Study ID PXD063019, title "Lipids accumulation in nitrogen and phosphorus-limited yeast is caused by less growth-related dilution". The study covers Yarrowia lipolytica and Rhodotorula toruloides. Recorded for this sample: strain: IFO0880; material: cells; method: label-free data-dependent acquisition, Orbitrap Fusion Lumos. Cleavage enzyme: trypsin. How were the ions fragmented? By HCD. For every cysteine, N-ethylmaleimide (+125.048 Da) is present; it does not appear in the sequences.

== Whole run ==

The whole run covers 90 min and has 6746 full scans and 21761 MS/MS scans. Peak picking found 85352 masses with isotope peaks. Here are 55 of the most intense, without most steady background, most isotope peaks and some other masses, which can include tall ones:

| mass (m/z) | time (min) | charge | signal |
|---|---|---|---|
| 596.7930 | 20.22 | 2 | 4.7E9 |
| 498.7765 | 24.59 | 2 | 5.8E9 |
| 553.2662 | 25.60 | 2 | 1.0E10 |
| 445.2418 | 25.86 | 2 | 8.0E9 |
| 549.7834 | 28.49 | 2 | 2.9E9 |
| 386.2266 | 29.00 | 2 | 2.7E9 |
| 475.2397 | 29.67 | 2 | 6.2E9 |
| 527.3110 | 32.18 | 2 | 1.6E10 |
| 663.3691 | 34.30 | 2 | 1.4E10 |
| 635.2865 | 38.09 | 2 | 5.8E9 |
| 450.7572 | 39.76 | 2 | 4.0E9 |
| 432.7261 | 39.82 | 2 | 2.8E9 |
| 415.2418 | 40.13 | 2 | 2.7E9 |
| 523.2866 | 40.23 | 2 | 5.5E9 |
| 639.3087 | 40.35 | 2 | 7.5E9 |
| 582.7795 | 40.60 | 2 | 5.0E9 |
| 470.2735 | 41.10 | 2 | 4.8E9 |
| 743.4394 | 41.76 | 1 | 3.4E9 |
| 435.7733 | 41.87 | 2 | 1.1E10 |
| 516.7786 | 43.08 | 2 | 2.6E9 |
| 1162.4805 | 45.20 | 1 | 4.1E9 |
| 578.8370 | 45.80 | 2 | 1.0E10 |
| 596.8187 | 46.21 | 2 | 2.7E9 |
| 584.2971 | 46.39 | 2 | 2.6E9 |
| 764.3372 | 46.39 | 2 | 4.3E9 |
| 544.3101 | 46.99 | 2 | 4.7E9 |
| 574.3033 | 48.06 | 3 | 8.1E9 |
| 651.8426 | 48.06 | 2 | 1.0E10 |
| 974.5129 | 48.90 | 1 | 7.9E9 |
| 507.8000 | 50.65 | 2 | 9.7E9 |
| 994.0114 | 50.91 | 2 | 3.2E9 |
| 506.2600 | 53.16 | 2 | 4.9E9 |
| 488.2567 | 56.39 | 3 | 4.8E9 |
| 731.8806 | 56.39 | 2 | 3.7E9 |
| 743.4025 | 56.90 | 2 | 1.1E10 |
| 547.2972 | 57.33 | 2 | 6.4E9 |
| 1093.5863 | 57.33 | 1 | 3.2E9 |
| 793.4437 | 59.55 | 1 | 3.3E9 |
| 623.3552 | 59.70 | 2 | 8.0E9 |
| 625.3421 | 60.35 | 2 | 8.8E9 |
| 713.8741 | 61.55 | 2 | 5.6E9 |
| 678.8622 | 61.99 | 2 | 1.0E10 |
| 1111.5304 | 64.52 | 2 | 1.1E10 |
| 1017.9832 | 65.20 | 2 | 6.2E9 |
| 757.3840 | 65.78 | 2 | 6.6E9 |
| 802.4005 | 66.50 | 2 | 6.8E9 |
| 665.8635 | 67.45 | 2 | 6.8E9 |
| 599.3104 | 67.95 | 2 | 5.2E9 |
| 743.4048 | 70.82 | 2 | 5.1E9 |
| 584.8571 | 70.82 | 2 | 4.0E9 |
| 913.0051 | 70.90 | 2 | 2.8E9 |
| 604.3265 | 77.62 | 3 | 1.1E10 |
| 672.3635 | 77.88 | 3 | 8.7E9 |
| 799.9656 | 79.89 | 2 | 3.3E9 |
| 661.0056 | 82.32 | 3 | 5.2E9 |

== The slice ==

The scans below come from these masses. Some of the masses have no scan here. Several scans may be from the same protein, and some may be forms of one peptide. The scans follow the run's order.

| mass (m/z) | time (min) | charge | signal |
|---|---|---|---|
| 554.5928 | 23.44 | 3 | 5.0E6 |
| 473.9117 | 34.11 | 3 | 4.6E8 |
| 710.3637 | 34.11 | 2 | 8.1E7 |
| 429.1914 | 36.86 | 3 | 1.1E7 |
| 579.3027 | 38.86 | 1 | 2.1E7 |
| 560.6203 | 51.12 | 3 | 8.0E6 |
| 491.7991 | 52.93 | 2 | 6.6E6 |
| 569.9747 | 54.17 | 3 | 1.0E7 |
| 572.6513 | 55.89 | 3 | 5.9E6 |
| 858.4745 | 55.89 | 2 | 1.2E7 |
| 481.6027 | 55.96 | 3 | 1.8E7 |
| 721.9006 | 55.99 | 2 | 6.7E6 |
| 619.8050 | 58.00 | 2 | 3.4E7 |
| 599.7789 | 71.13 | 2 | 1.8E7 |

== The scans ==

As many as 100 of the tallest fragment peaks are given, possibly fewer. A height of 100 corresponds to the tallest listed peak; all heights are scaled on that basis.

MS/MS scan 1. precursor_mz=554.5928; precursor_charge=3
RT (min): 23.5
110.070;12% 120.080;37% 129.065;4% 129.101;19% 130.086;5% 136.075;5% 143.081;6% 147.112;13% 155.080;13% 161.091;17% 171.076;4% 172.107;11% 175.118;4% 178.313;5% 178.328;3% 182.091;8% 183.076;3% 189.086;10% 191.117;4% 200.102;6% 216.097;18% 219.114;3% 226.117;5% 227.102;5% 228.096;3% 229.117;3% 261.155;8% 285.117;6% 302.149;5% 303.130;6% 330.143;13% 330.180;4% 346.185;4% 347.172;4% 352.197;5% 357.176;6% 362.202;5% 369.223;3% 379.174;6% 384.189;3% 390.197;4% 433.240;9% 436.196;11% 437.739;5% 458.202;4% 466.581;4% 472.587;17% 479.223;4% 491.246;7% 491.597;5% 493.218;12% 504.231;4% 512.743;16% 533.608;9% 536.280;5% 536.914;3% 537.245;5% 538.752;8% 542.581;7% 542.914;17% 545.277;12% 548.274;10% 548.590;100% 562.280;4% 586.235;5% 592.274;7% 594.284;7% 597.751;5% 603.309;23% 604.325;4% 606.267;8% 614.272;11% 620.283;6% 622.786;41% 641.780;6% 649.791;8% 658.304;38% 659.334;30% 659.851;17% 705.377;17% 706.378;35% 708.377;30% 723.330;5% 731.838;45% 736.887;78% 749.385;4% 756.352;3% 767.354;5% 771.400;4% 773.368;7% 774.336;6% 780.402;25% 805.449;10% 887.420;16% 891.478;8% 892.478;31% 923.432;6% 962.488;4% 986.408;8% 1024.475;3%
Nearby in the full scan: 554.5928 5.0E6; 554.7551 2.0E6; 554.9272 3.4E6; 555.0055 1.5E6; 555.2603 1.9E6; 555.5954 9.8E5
Candidate peptides:
1) QAFAGYHNNPEATNK (99%)
From: Very long-chain fatty acid transport protein (FGENESH: predicted gene_11.200, A0A0K3CLN1)
Peak assignments: {"y1 +K": 147.112, "y2 +N": 261.155, "y3 +T": 362.202, "y4 +A": 433.240, "y5 +E": 562.280, "y6 +P": 659.334, "y7 +N": 773.368, "y8 +N": 887.420, "y9 +H": 1024.475, "y9^2+": 512.743, "y10^2+ +Y": 594.284, "y11^2+ +G": 622.786, "y12^2+ +A": 658.304, "y13^2+ +F": 731.838, "y14^2+ +A": 767.354, "b2 +QA": 200.102, "b3 +F": 347.172, "y1-H2O": 129.101, "y1-NH3": 130.086, "y7-NH3": 756.352, "y9-NH3^2+": 504.231, "y11-NH3^2+": 614.272, "y12-NH3^2+": 649.791, "y13-NH3^2+": 723.330, "b2-H2O": 182.091, "b2-NH3": 183.076, "b3-NH3": 330.143, "b5-NH3": 458.202, "b6-H2O": 620.283, "b7-H2O^2+": 379.174, "b8-H2O^2+": 436.196, "b9-NH3": 986.408, "b9-H2O^2+": 493.218, "b11-H2O^2+": 606.267, "b12-H2O^2+": 641.780, "a2": 172.107, "parent-H2O^3+": 548.590, "int. AG": 129.065, "int. AF-CO": 191.117, "int. TN": 216.097, "int. AF": 219.114, "int. PE": 227.102, "immonium H": 110.070, "immonium F": 120.080, "immonium Y": 136.075}

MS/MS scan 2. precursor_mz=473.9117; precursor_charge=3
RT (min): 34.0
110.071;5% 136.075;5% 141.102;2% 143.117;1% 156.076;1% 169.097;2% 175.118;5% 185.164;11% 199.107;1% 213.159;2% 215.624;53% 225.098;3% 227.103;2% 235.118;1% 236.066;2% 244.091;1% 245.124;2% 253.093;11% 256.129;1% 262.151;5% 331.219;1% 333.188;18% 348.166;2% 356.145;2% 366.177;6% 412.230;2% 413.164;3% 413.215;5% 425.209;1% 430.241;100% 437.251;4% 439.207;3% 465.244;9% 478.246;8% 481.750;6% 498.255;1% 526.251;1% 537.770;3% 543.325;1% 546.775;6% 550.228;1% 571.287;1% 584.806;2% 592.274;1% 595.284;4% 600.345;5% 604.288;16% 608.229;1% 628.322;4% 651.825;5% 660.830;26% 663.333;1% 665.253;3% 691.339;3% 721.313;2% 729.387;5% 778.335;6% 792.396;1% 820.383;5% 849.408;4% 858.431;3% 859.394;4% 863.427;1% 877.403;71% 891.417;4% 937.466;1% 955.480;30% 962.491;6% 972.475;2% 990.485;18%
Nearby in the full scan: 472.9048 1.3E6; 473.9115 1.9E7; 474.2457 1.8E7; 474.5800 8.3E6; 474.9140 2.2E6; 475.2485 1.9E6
Candidate peptides:
1) VLDHPEEGLPASR (99%)
From: 6-phosphogluconolactonase (Rt10032_c27g6834, A0A511KR16)
Peak assignments: {"y1 +R": 175.118, "y2 +S": 262.151, "y3 +A": 333.188, "y4 +P": 430.241, "y4^2+": 215.624, "y5 +L": 543.325, "y6 +G": 600.345, "y7 +E": 729.387, "y8 +E": 858.431, "y9 +P": 955.480, "y9^2+": 478.246, "y10^2+ +H": 546.775, "y11^2+ +D": 604.288, "y12^2+ +L": 660.830, "b2 +VL": 213.159, "b4 +DH": 465.244, "b6 +PE": 691.339, "b7 +E": 820.383, "b8 +G": 877.403, "b8^2+": 439.207, "b9 +L": 990.485, "y2-NH3": 245.124, "y4-H2O": 412.230, "y4-NH3": 413.215, "y9-H2O": 937.466, "y10-H2O^2+": 537.770, "y11-H2O^2+": 595.284, "y12-H2O^2+": 651.825, "b8-H2O": 859.394, "b9-H2O": 972.475, "a2": 185.164, "a4": 437.251, "a8": 849.408, "a9": 962.491, "int. PA-CO": 141.102, "int. PA": 169.097, "int. PE-CO": 199.107, "int. DH-CO": 225.098, "int. PE": 227.103, "int. HP": 235.118, "int. DH": 253.093, "int. PAS": 256.129, "int. PEE": 356.145, "int. LDH": 366.177, "int. PEEG": 413.164, "int. PEEGL": 526.251, "immonium H": 110.071}

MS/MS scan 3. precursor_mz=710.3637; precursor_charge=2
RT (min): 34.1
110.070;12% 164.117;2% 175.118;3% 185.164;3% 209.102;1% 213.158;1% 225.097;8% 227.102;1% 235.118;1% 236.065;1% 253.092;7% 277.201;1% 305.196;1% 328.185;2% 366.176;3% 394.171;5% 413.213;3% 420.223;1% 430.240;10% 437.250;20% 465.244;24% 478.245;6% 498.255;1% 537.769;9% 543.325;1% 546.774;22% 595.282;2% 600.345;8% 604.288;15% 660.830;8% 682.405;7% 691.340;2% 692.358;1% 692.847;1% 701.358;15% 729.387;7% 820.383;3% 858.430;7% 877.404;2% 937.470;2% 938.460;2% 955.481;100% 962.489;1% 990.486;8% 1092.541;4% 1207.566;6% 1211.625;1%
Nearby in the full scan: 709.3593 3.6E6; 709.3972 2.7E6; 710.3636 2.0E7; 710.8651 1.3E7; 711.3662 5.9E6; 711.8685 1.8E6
Same neutral mass as scan 2, in a different charge state and at about the same time. The peaks in common include scan 2's y6, y7, y8, y9, y9^2+, y10^2+, y11^2+ and y12^2+.
Candidate peptides:
1) VLDHPEEGLPASR (99%)
From: 6-phosphogluconolactonase (Rt10032_c27g6834, A0A511KR16)
Peak assignments: {"y1 +R": 175.118, "y4 +PAS": 430.240, "y5 +L": 543.325, "y6 +G": 600.345, "y7 +E": 729.387, "y8 +E": 858.430, "y9 +P": 955.481, "y9^2+": 478.245, "y10 +H": 1092.541, "y10^2+": 546.774, "y11 +D": 1207.566, "y11^2+": 604.288, "y12^2+ +L": 660.830, "b2 +VL": 213.158, "b3 +D": 328.185, "b4 +H": 465.244, "b6 +PE": 691.340, "b7 +E": 820.383, "b8 +G": 877.404, "b9 +L": 990.486, "y4-NH3": 413.213, "y9-H2O": 937.470, "y9-NH3": 938.460, "y10-H2O^2+": 537.769, "y11-H2O^2+": 595.282, "a2": 185.164, "a4": 437.250, "a9": 962.489, "parent-H2O^2+": 701.358, "int. DH-CO": 225.097, "int. PE": 227.102, "int. HP": 235.118, "int. DH": 253.092, "int. LDH": 366.176, "immonium H": 110.070}

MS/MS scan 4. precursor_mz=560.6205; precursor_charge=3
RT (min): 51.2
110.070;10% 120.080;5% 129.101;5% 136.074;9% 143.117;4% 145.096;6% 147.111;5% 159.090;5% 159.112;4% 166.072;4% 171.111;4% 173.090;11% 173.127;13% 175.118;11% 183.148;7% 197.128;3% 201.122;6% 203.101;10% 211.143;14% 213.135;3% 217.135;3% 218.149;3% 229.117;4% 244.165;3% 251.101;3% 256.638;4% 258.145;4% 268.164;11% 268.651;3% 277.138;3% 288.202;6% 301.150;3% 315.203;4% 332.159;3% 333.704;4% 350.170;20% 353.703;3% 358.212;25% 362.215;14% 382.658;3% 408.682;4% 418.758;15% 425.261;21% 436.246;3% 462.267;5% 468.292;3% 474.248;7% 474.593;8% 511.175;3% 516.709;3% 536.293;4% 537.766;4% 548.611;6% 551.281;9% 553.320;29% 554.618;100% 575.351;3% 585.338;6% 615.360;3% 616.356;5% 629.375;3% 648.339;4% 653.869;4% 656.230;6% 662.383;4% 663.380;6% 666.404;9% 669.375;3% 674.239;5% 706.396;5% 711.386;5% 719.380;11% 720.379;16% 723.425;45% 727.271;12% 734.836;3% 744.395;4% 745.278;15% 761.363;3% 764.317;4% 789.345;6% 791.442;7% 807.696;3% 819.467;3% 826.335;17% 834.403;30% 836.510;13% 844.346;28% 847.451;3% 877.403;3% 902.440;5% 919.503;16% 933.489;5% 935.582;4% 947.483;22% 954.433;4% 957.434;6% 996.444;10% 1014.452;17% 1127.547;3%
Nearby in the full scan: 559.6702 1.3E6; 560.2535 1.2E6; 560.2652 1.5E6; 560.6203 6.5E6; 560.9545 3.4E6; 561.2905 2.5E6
Candidate peptides:
1) EQ[+0.9840]DHYAVLGLQHLR (98%)
From: RHTO0S05e09098g1_1 (RHTO0S_05e09098g, A0A061AZY0)
Peak assignments: {"y1 +R": 175.118, "y2 +L": 288.202, "y3 +H": 425.261, "y3^2+": 213.135, "y4 +Q": 553.320, "y5 +L": 666.404, "y5^2+": 333.704, "y6 +G": 723.425, "y6^2+": 362.215, "y7 +L": 836.510, "y7^2+": 418.758, "y8 +V": 935.582, "y8^2+": 468.292, "y10^2+ +YA": 585.338, "y11^2+ +H": 653.869, "y12^2+ +D": 711.386, "y12^3+": 474.593, "b4": 511.175, "b5 +Y": 674.239, "b6 +A": 745.278, "b7 +V": 844.346, "b8 +L": 957.434, "b9 +G": 1014.452, "y4-NH3": 536.293, "y4-NH3^2+": 268.651, "y6-NH3": 706.396, "y6-NH3^2+": 353.703, "b5-H2O": 656.230, "b6-H2O": 727.271, "b7-H2O": 826.335, "b9-H2O": 996.444, "parent-H2O^3+": 554.618, "int. AV-CO": 143.117, "int. AV": 171.111, "immonium H": 110.070, "immonium Y": 136.074}

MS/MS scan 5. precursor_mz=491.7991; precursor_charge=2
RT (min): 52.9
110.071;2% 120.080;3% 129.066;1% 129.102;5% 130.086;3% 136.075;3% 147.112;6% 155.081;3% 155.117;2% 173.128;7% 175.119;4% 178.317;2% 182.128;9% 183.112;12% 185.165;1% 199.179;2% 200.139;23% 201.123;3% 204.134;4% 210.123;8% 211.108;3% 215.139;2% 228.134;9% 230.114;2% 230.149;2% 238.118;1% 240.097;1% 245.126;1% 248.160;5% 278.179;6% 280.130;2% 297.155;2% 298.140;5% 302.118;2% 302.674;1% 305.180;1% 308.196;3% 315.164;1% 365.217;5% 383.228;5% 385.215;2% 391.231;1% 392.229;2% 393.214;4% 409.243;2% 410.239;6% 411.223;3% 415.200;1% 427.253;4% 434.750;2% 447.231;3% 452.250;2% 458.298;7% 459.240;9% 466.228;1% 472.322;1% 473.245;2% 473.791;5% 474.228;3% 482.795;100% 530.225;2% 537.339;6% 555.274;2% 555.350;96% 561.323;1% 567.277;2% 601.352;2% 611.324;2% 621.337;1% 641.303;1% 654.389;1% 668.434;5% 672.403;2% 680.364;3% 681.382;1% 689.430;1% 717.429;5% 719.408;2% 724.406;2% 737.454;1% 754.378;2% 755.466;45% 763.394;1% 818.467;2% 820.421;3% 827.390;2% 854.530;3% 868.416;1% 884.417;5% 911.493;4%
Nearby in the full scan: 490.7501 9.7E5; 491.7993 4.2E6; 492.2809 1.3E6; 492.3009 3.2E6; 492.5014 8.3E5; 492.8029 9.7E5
Candidate peptides:
1) QVSLPPLTK (99%)
From: RHTO0S05e09098g1_1 (RHTO0S_05e09098g, A0A061AZY0)
Peak assignments: {"y1 +K": 147.112, "y2 +T": 248.160, "y4 +PL": 458.298, "y5 +P": 555.350, "y5^2+": 278.179, "y6 +L": 668.434, "y7 +S": 755.466, "y8 +V": 854.530, "b2 +QV": 228.134, "b3 +S": 315.164, "y1-H2O": 129.102, "y1-NH3": 130.086, "y2-H2O": 230.149, "y5-H2O": 537.339, "y7-H2O": 737.454, "b2-H2O": 210.123, "b2-NH3": 211.108, "b3-H2O": 297.155, "b3-NH3": 298.140, "b4-H2O": 410.239, "b4-NH3": 411.223, "b7-H2O": 717.429, "a2": 200.139, "parent-H2O^2+": 482.795, "int. SL-CO": 173.128, "int. SL-H2O": 183.112, "int. SL": 201.123, "int. LT": 215.139, "int. LPP": 308.196, "int. PPLT": 409.243}

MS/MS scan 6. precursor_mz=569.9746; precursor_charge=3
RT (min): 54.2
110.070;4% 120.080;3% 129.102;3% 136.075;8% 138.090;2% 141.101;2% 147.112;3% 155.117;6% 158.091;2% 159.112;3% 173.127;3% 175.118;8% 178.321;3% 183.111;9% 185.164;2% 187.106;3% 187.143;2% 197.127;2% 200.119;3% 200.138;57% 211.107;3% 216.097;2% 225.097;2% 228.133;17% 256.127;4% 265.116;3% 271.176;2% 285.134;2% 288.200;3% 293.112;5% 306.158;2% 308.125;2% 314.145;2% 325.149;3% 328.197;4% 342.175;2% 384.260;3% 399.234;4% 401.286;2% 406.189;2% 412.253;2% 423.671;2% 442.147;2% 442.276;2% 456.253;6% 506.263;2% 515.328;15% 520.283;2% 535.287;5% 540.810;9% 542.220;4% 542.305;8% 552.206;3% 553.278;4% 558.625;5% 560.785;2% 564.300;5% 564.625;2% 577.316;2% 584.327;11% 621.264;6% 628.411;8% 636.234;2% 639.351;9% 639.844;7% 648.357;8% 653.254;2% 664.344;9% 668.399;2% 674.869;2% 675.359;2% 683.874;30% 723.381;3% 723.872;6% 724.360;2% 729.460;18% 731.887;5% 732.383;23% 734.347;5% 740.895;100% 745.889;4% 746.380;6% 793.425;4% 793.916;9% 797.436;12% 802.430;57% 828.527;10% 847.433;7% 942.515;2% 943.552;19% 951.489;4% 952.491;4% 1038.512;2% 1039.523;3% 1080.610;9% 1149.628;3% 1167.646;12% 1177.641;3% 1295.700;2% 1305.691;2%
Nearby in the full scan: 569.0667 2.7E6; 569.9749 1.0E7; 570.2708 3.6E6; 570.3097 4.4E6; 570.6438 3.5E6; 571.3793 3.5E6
Candidate peptides:
1) NLNAQSHDVTINLIR (99%)
From: Ribonuclease (FGENESH: predicted gene_3.169, A0A0K3CB53)
Peak assignments: {"y1 +R": 175.118, "y2 +I": 288.200, "y3 +L": 401.286, "y4 +N": 515.328, "y5 +I": 628.411, "y6 +T": 729.460, "y7 +V": 828.527, "y8 +D": 943.552, "y9 +H": 1080.610, "y9^2+": 540.810, "y10 +S": 1167.646, "y10^2+": 584.327, "y11 +Q": 1295.700, "y11^2+": 648.357, "y12^2+ +A": 683.874, "y12^3+": 456.253, "y13^2+ +N": 740.895, "y14^2+ +L": 797.436, "b2 +NL": 228.133, "b3 +N": 342.175, "y1-NH3": 158.091, "y2-NH3": 271.176, "y3-NH3": 384.260, "y10-H2O": 1149.628, "y11-H2O^2+": 639.351, "y11-NH3^2+": 639.844, "y12-H2O^2+": 674.869, "y12-NH3^2+": 675.359, "y13-H2O^2+": 731.887, "y13-NH3^2+": 732.383, "b2-NH3": 211.107, "b3-NH3": 325.149, "a2": 200.138, "parent-NH3^3+": 564.300, "int. QS": 216.097, "int. SH": 225.097, "int. NAQ": 314.145, "immonium H": 110.070}

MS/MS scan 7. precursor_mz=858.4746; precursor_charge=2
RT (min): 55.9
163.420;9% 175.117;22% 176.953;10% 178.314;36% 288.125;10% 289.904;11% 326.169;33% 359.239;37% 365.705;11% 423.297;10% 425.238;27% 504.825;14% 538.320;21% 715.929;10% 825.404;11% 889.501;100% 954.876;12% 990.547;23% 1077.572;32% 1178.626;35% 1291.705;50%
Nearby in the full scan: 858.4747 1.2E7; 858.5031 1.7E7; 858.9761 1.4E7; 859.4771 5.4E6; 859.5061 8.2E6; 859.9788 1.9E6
Candidate peptides:
1) DPLVLTSTPPAHLAQR (90%)
From: RHTO0S07e05600g1_1 (RHTO0S_07e05600g, A0A061AZE2)
Peak assignments: {"y1 +R": 175.117, "y8": 889.501, "y9 +T": 990.547, "y10 +S": 1077.572, "y11 +T": 1178.626, "y12 +L": 1291.705, "b3 +DPL": 326.169, "b4 +V": 425.238, "b5 +L": 538.320, "int. PLVL": 423.297}

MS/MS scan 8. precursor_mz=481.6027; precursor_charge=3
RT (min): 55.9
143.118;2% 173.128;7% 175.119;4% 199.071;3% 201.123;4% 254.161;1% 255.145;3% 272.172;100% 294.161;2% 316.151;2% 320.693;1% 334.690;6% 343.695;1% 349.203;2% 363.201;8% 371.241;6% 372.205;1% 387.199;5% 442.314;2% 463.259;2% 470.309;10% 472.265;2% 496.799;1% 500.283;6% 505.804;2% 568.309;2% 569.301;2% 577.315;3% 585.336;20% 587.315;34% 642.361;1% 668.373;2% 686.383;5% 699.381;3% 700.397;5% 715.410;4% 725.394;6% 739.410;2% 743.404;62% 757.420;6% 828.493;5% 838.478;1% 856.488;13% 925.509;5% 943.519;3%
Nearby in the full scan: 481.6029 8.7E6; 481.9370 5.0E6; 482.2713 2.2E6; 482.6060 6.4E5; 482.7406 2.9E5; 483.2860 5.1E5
Candidate peptides:
1) RTLVDTGLSLDPR (99%)
From: RHTO0S05e09098g1_1 (RHTO0S_05e09098g, A0A061AZY0)
Peak assignments: {"y1 +R": 175.119, "y2 +P": 272.172, "y3 +D": 387.199, "y4 +L": 500.283, "y5 +S": 587.315, "y5^2+": 294.161, "y6 +L": 700.397, "y7 +G": 757.420, "b3 +RTL": 371.241, "b4 +V": 470.309, "b5 +D": 585.336, "b6 +T": 686.383, "b6^2+": 343.695, "b7 +G": 743.404, "b7^2+": 372.205, "b8 +L": 856.488, "b9 +S": 943.519, "b9^2+": 472.265, "y2-H2O": 254.161, "y2-NH3": 255.145, "y5-H2O": 569.301, "y7-H2O": 739.410, "b5-NH3": 568.309, "b6-H2O": 668.373, "b6-H2O^2+": 334.690, "b7-H2O": 725.394, "b7-H2O^2+": 363.201, "b8-H2O": 838.478, "b9-H2O": 925.509, "b9-H2O^2+": 463.259, "b11-H2O^2+": 577.315, "a4": 442.314, "a7": 715.410, "a8": 828.493, "int. LS-CO": 173.128, "int. LS": 201.123, "int. VDT": 316.151}

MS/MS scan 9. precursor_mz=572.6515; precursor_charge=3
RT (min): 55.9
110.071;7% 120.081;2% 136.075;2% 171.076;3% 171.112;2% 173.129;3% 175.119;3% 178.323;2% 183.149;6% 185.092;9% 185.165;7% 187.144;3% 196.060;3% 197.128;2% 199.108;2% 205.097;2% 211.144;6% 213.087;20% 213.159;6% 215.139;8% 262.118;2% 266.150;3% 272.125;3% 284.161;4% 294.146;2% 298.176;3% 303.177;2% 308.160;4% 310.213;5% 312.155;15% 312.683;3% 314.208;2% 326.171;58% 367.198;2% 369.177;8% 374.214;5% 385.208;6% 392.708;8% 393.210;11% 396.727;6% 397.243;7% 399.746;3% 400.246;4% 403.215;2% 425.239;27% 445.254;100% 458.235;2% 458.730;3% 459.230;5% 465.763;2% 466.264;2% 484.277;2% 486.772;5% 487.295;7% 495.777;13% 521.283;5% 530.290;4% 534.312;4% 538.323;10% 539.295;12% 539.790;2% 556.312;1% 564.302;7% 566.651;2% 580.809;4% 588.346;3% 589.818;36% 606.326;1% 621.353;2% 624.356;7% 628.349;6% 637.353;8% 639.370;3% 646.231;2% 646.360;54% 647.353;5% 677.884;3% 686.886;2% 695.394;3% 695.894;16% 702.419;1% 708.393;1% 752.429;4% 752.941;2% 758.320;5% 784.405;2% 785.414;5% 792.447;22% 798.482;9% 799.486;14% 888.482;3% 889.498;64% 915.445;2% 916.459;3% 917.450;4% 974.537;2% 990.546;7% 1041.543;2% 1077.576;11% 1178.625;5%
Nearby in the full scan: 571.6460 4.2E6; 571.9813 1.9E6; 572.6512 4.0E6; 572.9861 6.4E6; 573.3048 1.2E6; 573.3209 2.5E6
The same neutral mass as scan 7, in a different charge state and at about the same time. Recurring here: scan 7's b3, b4, b5, y1, y8, y9, y10 and y11.
Candidate peptides:
1) DPLVLTSTPPAHLAQR (99%)
From: RHTO0S07e05600g1_1 (RHTO0S_07e05600g, A0A061AZE2)
Peak assignments: {"y1 +R": 175.119, "y2 +Q": 303.177, "y3 +A": 374.214, "y4 +L": 487.295, "y5 +H": 624.356, "y5^2+": 312.683, "y6 +A": 695.394, "y7 +P": 792.447, "y7^2+": 396.727, "y8 +P": 889.498, "y8^2+": 445.254, "y9 +T": 990.546, "y9^2+": 495.777, "y10 +S": 1077.576, "y10^2+": 539.295, "y11 +T": 1178.625, "y11^2+": 589.818, "y12^2+ +L": 646.360, "y13^2+ +V": 695.894, "y14^2+ +L": 752.429, "y15^3+ +P": 534.312, "b2 +DP": 213.087, "b3 +L": 326.171, "b4 +V": 425.239, "b5 +L": 538.323, "b6 +T": 639.370, "y9-H2O^2+": 486.772, "y10-H2O^2+": 530.290, "y11-H2O^2+": 580.809, "y12-H2O^2+": 637.353, "y13-H2O^2+": 686.886, "b3-H2O": 308.160, "b7-H2O": 708.393, "b12-H2O^2+": 606.326, "a2": 185.092, "a3": 298.176, "a4": 397.243, "parent-H2O^3+": 566.651, "int. TP-CO": 171.112, "int. PL-CO": 183.149, "int. LV-CO": 185.165, "int. LT-CO": 187.144, "int. LT-H2O": 197.128, "int. TP": 199.108, "int. PL": 211.144, "int. LV": 213.159, "int. LT": 215.139, "int. PPA": 266.150, "int. PLV": 310.213, "int. VLT": 314.208, "int. TPPA": 367.198, "int. LTST": 403.215, "immonium H": 110.071}
Apparently also in the isolation window: RLFTEHMPLLTAQR (3+), giving y5 588.346, b5 647.353, b6 784.405, y7 798.482, b7 915.445

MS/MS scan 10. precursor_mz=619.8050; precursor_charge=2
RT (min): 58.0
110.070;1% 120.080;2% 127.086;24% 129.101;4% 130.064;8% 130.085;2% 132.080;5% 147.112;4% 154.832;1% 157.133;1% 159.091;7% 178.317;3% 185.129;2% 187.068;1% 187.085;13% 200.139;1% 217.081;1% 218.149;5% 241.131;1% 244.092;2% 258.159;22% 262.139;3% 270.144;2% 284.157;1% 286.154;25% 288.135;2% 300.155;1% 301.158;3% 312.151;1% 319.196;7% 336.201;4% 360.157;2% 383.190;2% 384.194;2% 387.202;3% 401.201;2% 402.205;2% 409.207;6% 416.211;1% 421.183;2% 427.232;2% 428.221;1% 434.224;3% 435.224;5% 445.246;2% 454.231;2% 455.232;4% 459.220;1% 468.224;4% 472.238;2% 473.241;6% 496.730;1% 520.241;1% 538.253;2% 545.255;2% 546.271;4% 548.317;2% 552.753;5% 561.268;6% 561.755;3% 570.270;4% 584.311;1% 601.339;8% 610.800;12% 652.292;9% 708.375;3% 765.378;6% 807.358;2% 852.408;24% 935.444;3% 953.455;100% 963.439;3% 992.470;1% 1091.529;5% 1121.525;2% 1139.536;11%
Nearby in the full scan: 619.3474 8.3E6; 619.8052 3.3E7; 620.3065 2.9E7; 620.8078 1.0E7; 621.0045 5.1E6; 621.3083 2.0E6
Candidate peptides:
1) VWTSLNEFDK (99%)
From: Very long-chain fatty acid transport protein (FGENESH: predicted gene_11.200, A0A0K3CLN1)
Peak assignments: {"y1 +K": 147.112, "y2 +D": 262.139, "y3 +F": 409.207, "y4 +E": 538.253, "y5 +N": 652.292, "y6 +L": 765.378, "y6^2+": 383.190, "y7 +S": 852.408, "y8 +T": 953.455, "y9 +W": 1139.536, "y9^2+": 570.270, "b2 +VW": 286.154, "b3 +T": 387.202, "y1-H2O": 129.101, "y1-NH3": 130.085, "y4-H2O": 520.241, "y8-H2O": 935.444, "y8-H2O^2+": 468.224, "y9-H2O": 1121.525, "y9-H2O^2+": 561.268, "y9-NH3^2+": 561.755, "a2": 258.159, "parent-H2O^2+": 610.800, "int. NE": 244.092, "int. WT": 288.135, "int. TSLN": 416.211, "immonium F": 120.080, "immonium W": 159.091}

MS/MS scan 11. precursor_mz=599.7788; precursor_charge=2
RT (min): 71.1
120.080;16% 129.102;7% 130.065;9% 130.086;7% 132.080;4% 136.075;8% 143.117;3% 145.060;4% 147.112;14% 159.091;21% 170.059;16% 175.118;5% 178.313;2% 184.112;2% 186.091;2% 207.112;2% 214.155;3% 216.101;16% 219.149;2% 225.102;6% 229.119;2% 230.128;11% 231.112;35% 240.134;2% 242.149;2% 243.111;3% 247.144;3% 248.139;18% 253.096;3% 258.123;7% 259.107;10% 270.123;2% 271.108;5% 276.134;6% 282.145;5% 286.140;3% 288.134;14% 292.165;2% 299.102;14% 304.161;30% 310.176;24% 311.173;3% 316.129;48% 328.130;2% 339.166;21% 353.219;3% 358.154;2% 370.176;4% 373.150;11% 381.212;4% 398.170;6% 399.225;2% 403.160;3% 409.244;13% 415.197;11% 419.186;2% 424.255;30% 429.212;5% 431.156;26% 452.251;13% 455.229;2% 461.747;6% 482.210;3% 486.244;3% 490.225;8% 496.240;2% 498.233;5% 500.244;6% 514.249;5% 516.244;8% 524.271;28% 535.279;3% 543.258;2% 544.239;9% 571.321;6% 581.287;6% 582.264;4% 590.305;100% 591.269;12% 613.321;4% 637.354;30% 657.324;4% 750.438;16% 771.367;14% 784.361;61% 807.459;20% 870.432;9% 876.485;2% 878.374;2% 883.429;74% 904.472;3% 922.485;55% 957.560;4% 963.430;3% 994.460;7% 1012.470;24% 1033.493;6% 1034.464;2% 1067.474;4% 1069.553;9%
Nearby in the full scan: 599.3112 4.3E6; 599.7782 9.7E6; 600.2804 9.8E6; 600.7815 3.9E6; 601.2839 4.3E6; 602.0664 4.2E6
Candidate peptides:
1) WEVFFADER (99%)
From: 6-phosphogluconolactonase (Rt10032_c27g6834, A0A511KR16)
Peak assignments: {"y1 +R": 175.118, "y2 +E": 304.161, "y3 +D": 419.186, "y4 +A": 490.225, "y6 +FF": 784.361, "y7 +V": 883.429, "y8 +E": 1012.470, "b2 +WE": 316.129, "b3 +V": 415.197, "y8-H2O": 994.460, "a2": 288.134, "parent-NH3^2+": 591.269, "immonium F": 120.080, "immonium W": 159.091}

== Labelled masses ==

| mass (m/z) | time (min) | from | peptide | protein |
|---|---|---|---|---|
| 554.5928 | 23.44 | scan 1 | QAFAGYHNNPEATNK | Very long-chain fatty acid transport protein (A0A0K3CLN1) |
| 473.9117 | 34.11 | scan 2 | VLDHPEEGLPASR | 6-phosphogluconolactonase (A0A511KR16) |
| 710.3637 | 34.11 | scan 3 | VLDHPEEGLPASR | 6-phosphogluconolactonase (A0A511KR16) |
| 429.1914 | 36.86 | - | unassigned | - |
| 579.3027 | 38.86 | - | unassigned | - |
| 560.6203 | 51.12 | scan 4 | EQ[+0.9840]DHYAVLGLQHLR | RHTO0S05e09098g1_1 (A0A061AZY0) |
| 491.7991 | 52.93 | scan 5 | QVSLPPLTK | RHTO0S05e09098g1_1 (A0A061AZY0) |
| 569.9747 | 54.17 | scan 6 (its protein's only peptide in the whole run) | NLNAQSHDVTINLIR | Ribonuclease (A0A0K3CB53) (rests on one peptide) |
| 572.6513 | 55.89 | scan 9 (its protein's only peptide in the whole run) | DPLVLTSTPPAHLAQR | RHTO0S07e05600g1_1 (A0A061AZE2) (rests on one peptide) |
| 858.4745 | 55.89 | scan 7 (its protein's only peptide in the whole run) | DPLVLTSTPPAHLAQR | RHTO0S07e05600g1_1 (A0A061AZE2) (rests on one peptide) |
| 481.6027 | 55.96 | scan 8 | RTLVDTGLSLDPR | RHTO0S05e09098g1_1 (A0A061AZY0) |
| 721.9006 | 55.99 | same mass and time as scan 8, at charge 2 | RTLVDTGLSLDPR | RHTO0S05e09098g1_1 (A0A061AZY0) |
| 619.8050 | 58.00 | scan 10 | VWTSLNEFDK | Very long-chain fatty acid transport protein (A0A0K3CLN1) |
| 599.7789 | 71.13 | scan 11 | WEVFFADER | 6-phosphogluconolactonase (A0A511KR16) |

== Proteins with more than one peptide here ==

- Scans 1 and 10: 2 peptides of Very long-chain fatty acid transport protein (FGENESH: predicted gene_11.200, A0A0K3CLN1). These scans cover residues 261-270 and 468-482 of its 652 residues.
- Scans 2, 3 and 11: 2 peptides of 6-phosphogluconolactonase (Rt10032_c27g6834, A0A511KR16). These scans cover residues 76-84 and 223-235 of its 269 residues.
- Scans 4, 5 and 8: 3 peptides of RHTO0S05e09098g1_1 (RHTO0S_05e09098g, A0A061AZY0). These scans cover residues 10-18, 104-117 and 284-296 of its 458 residues.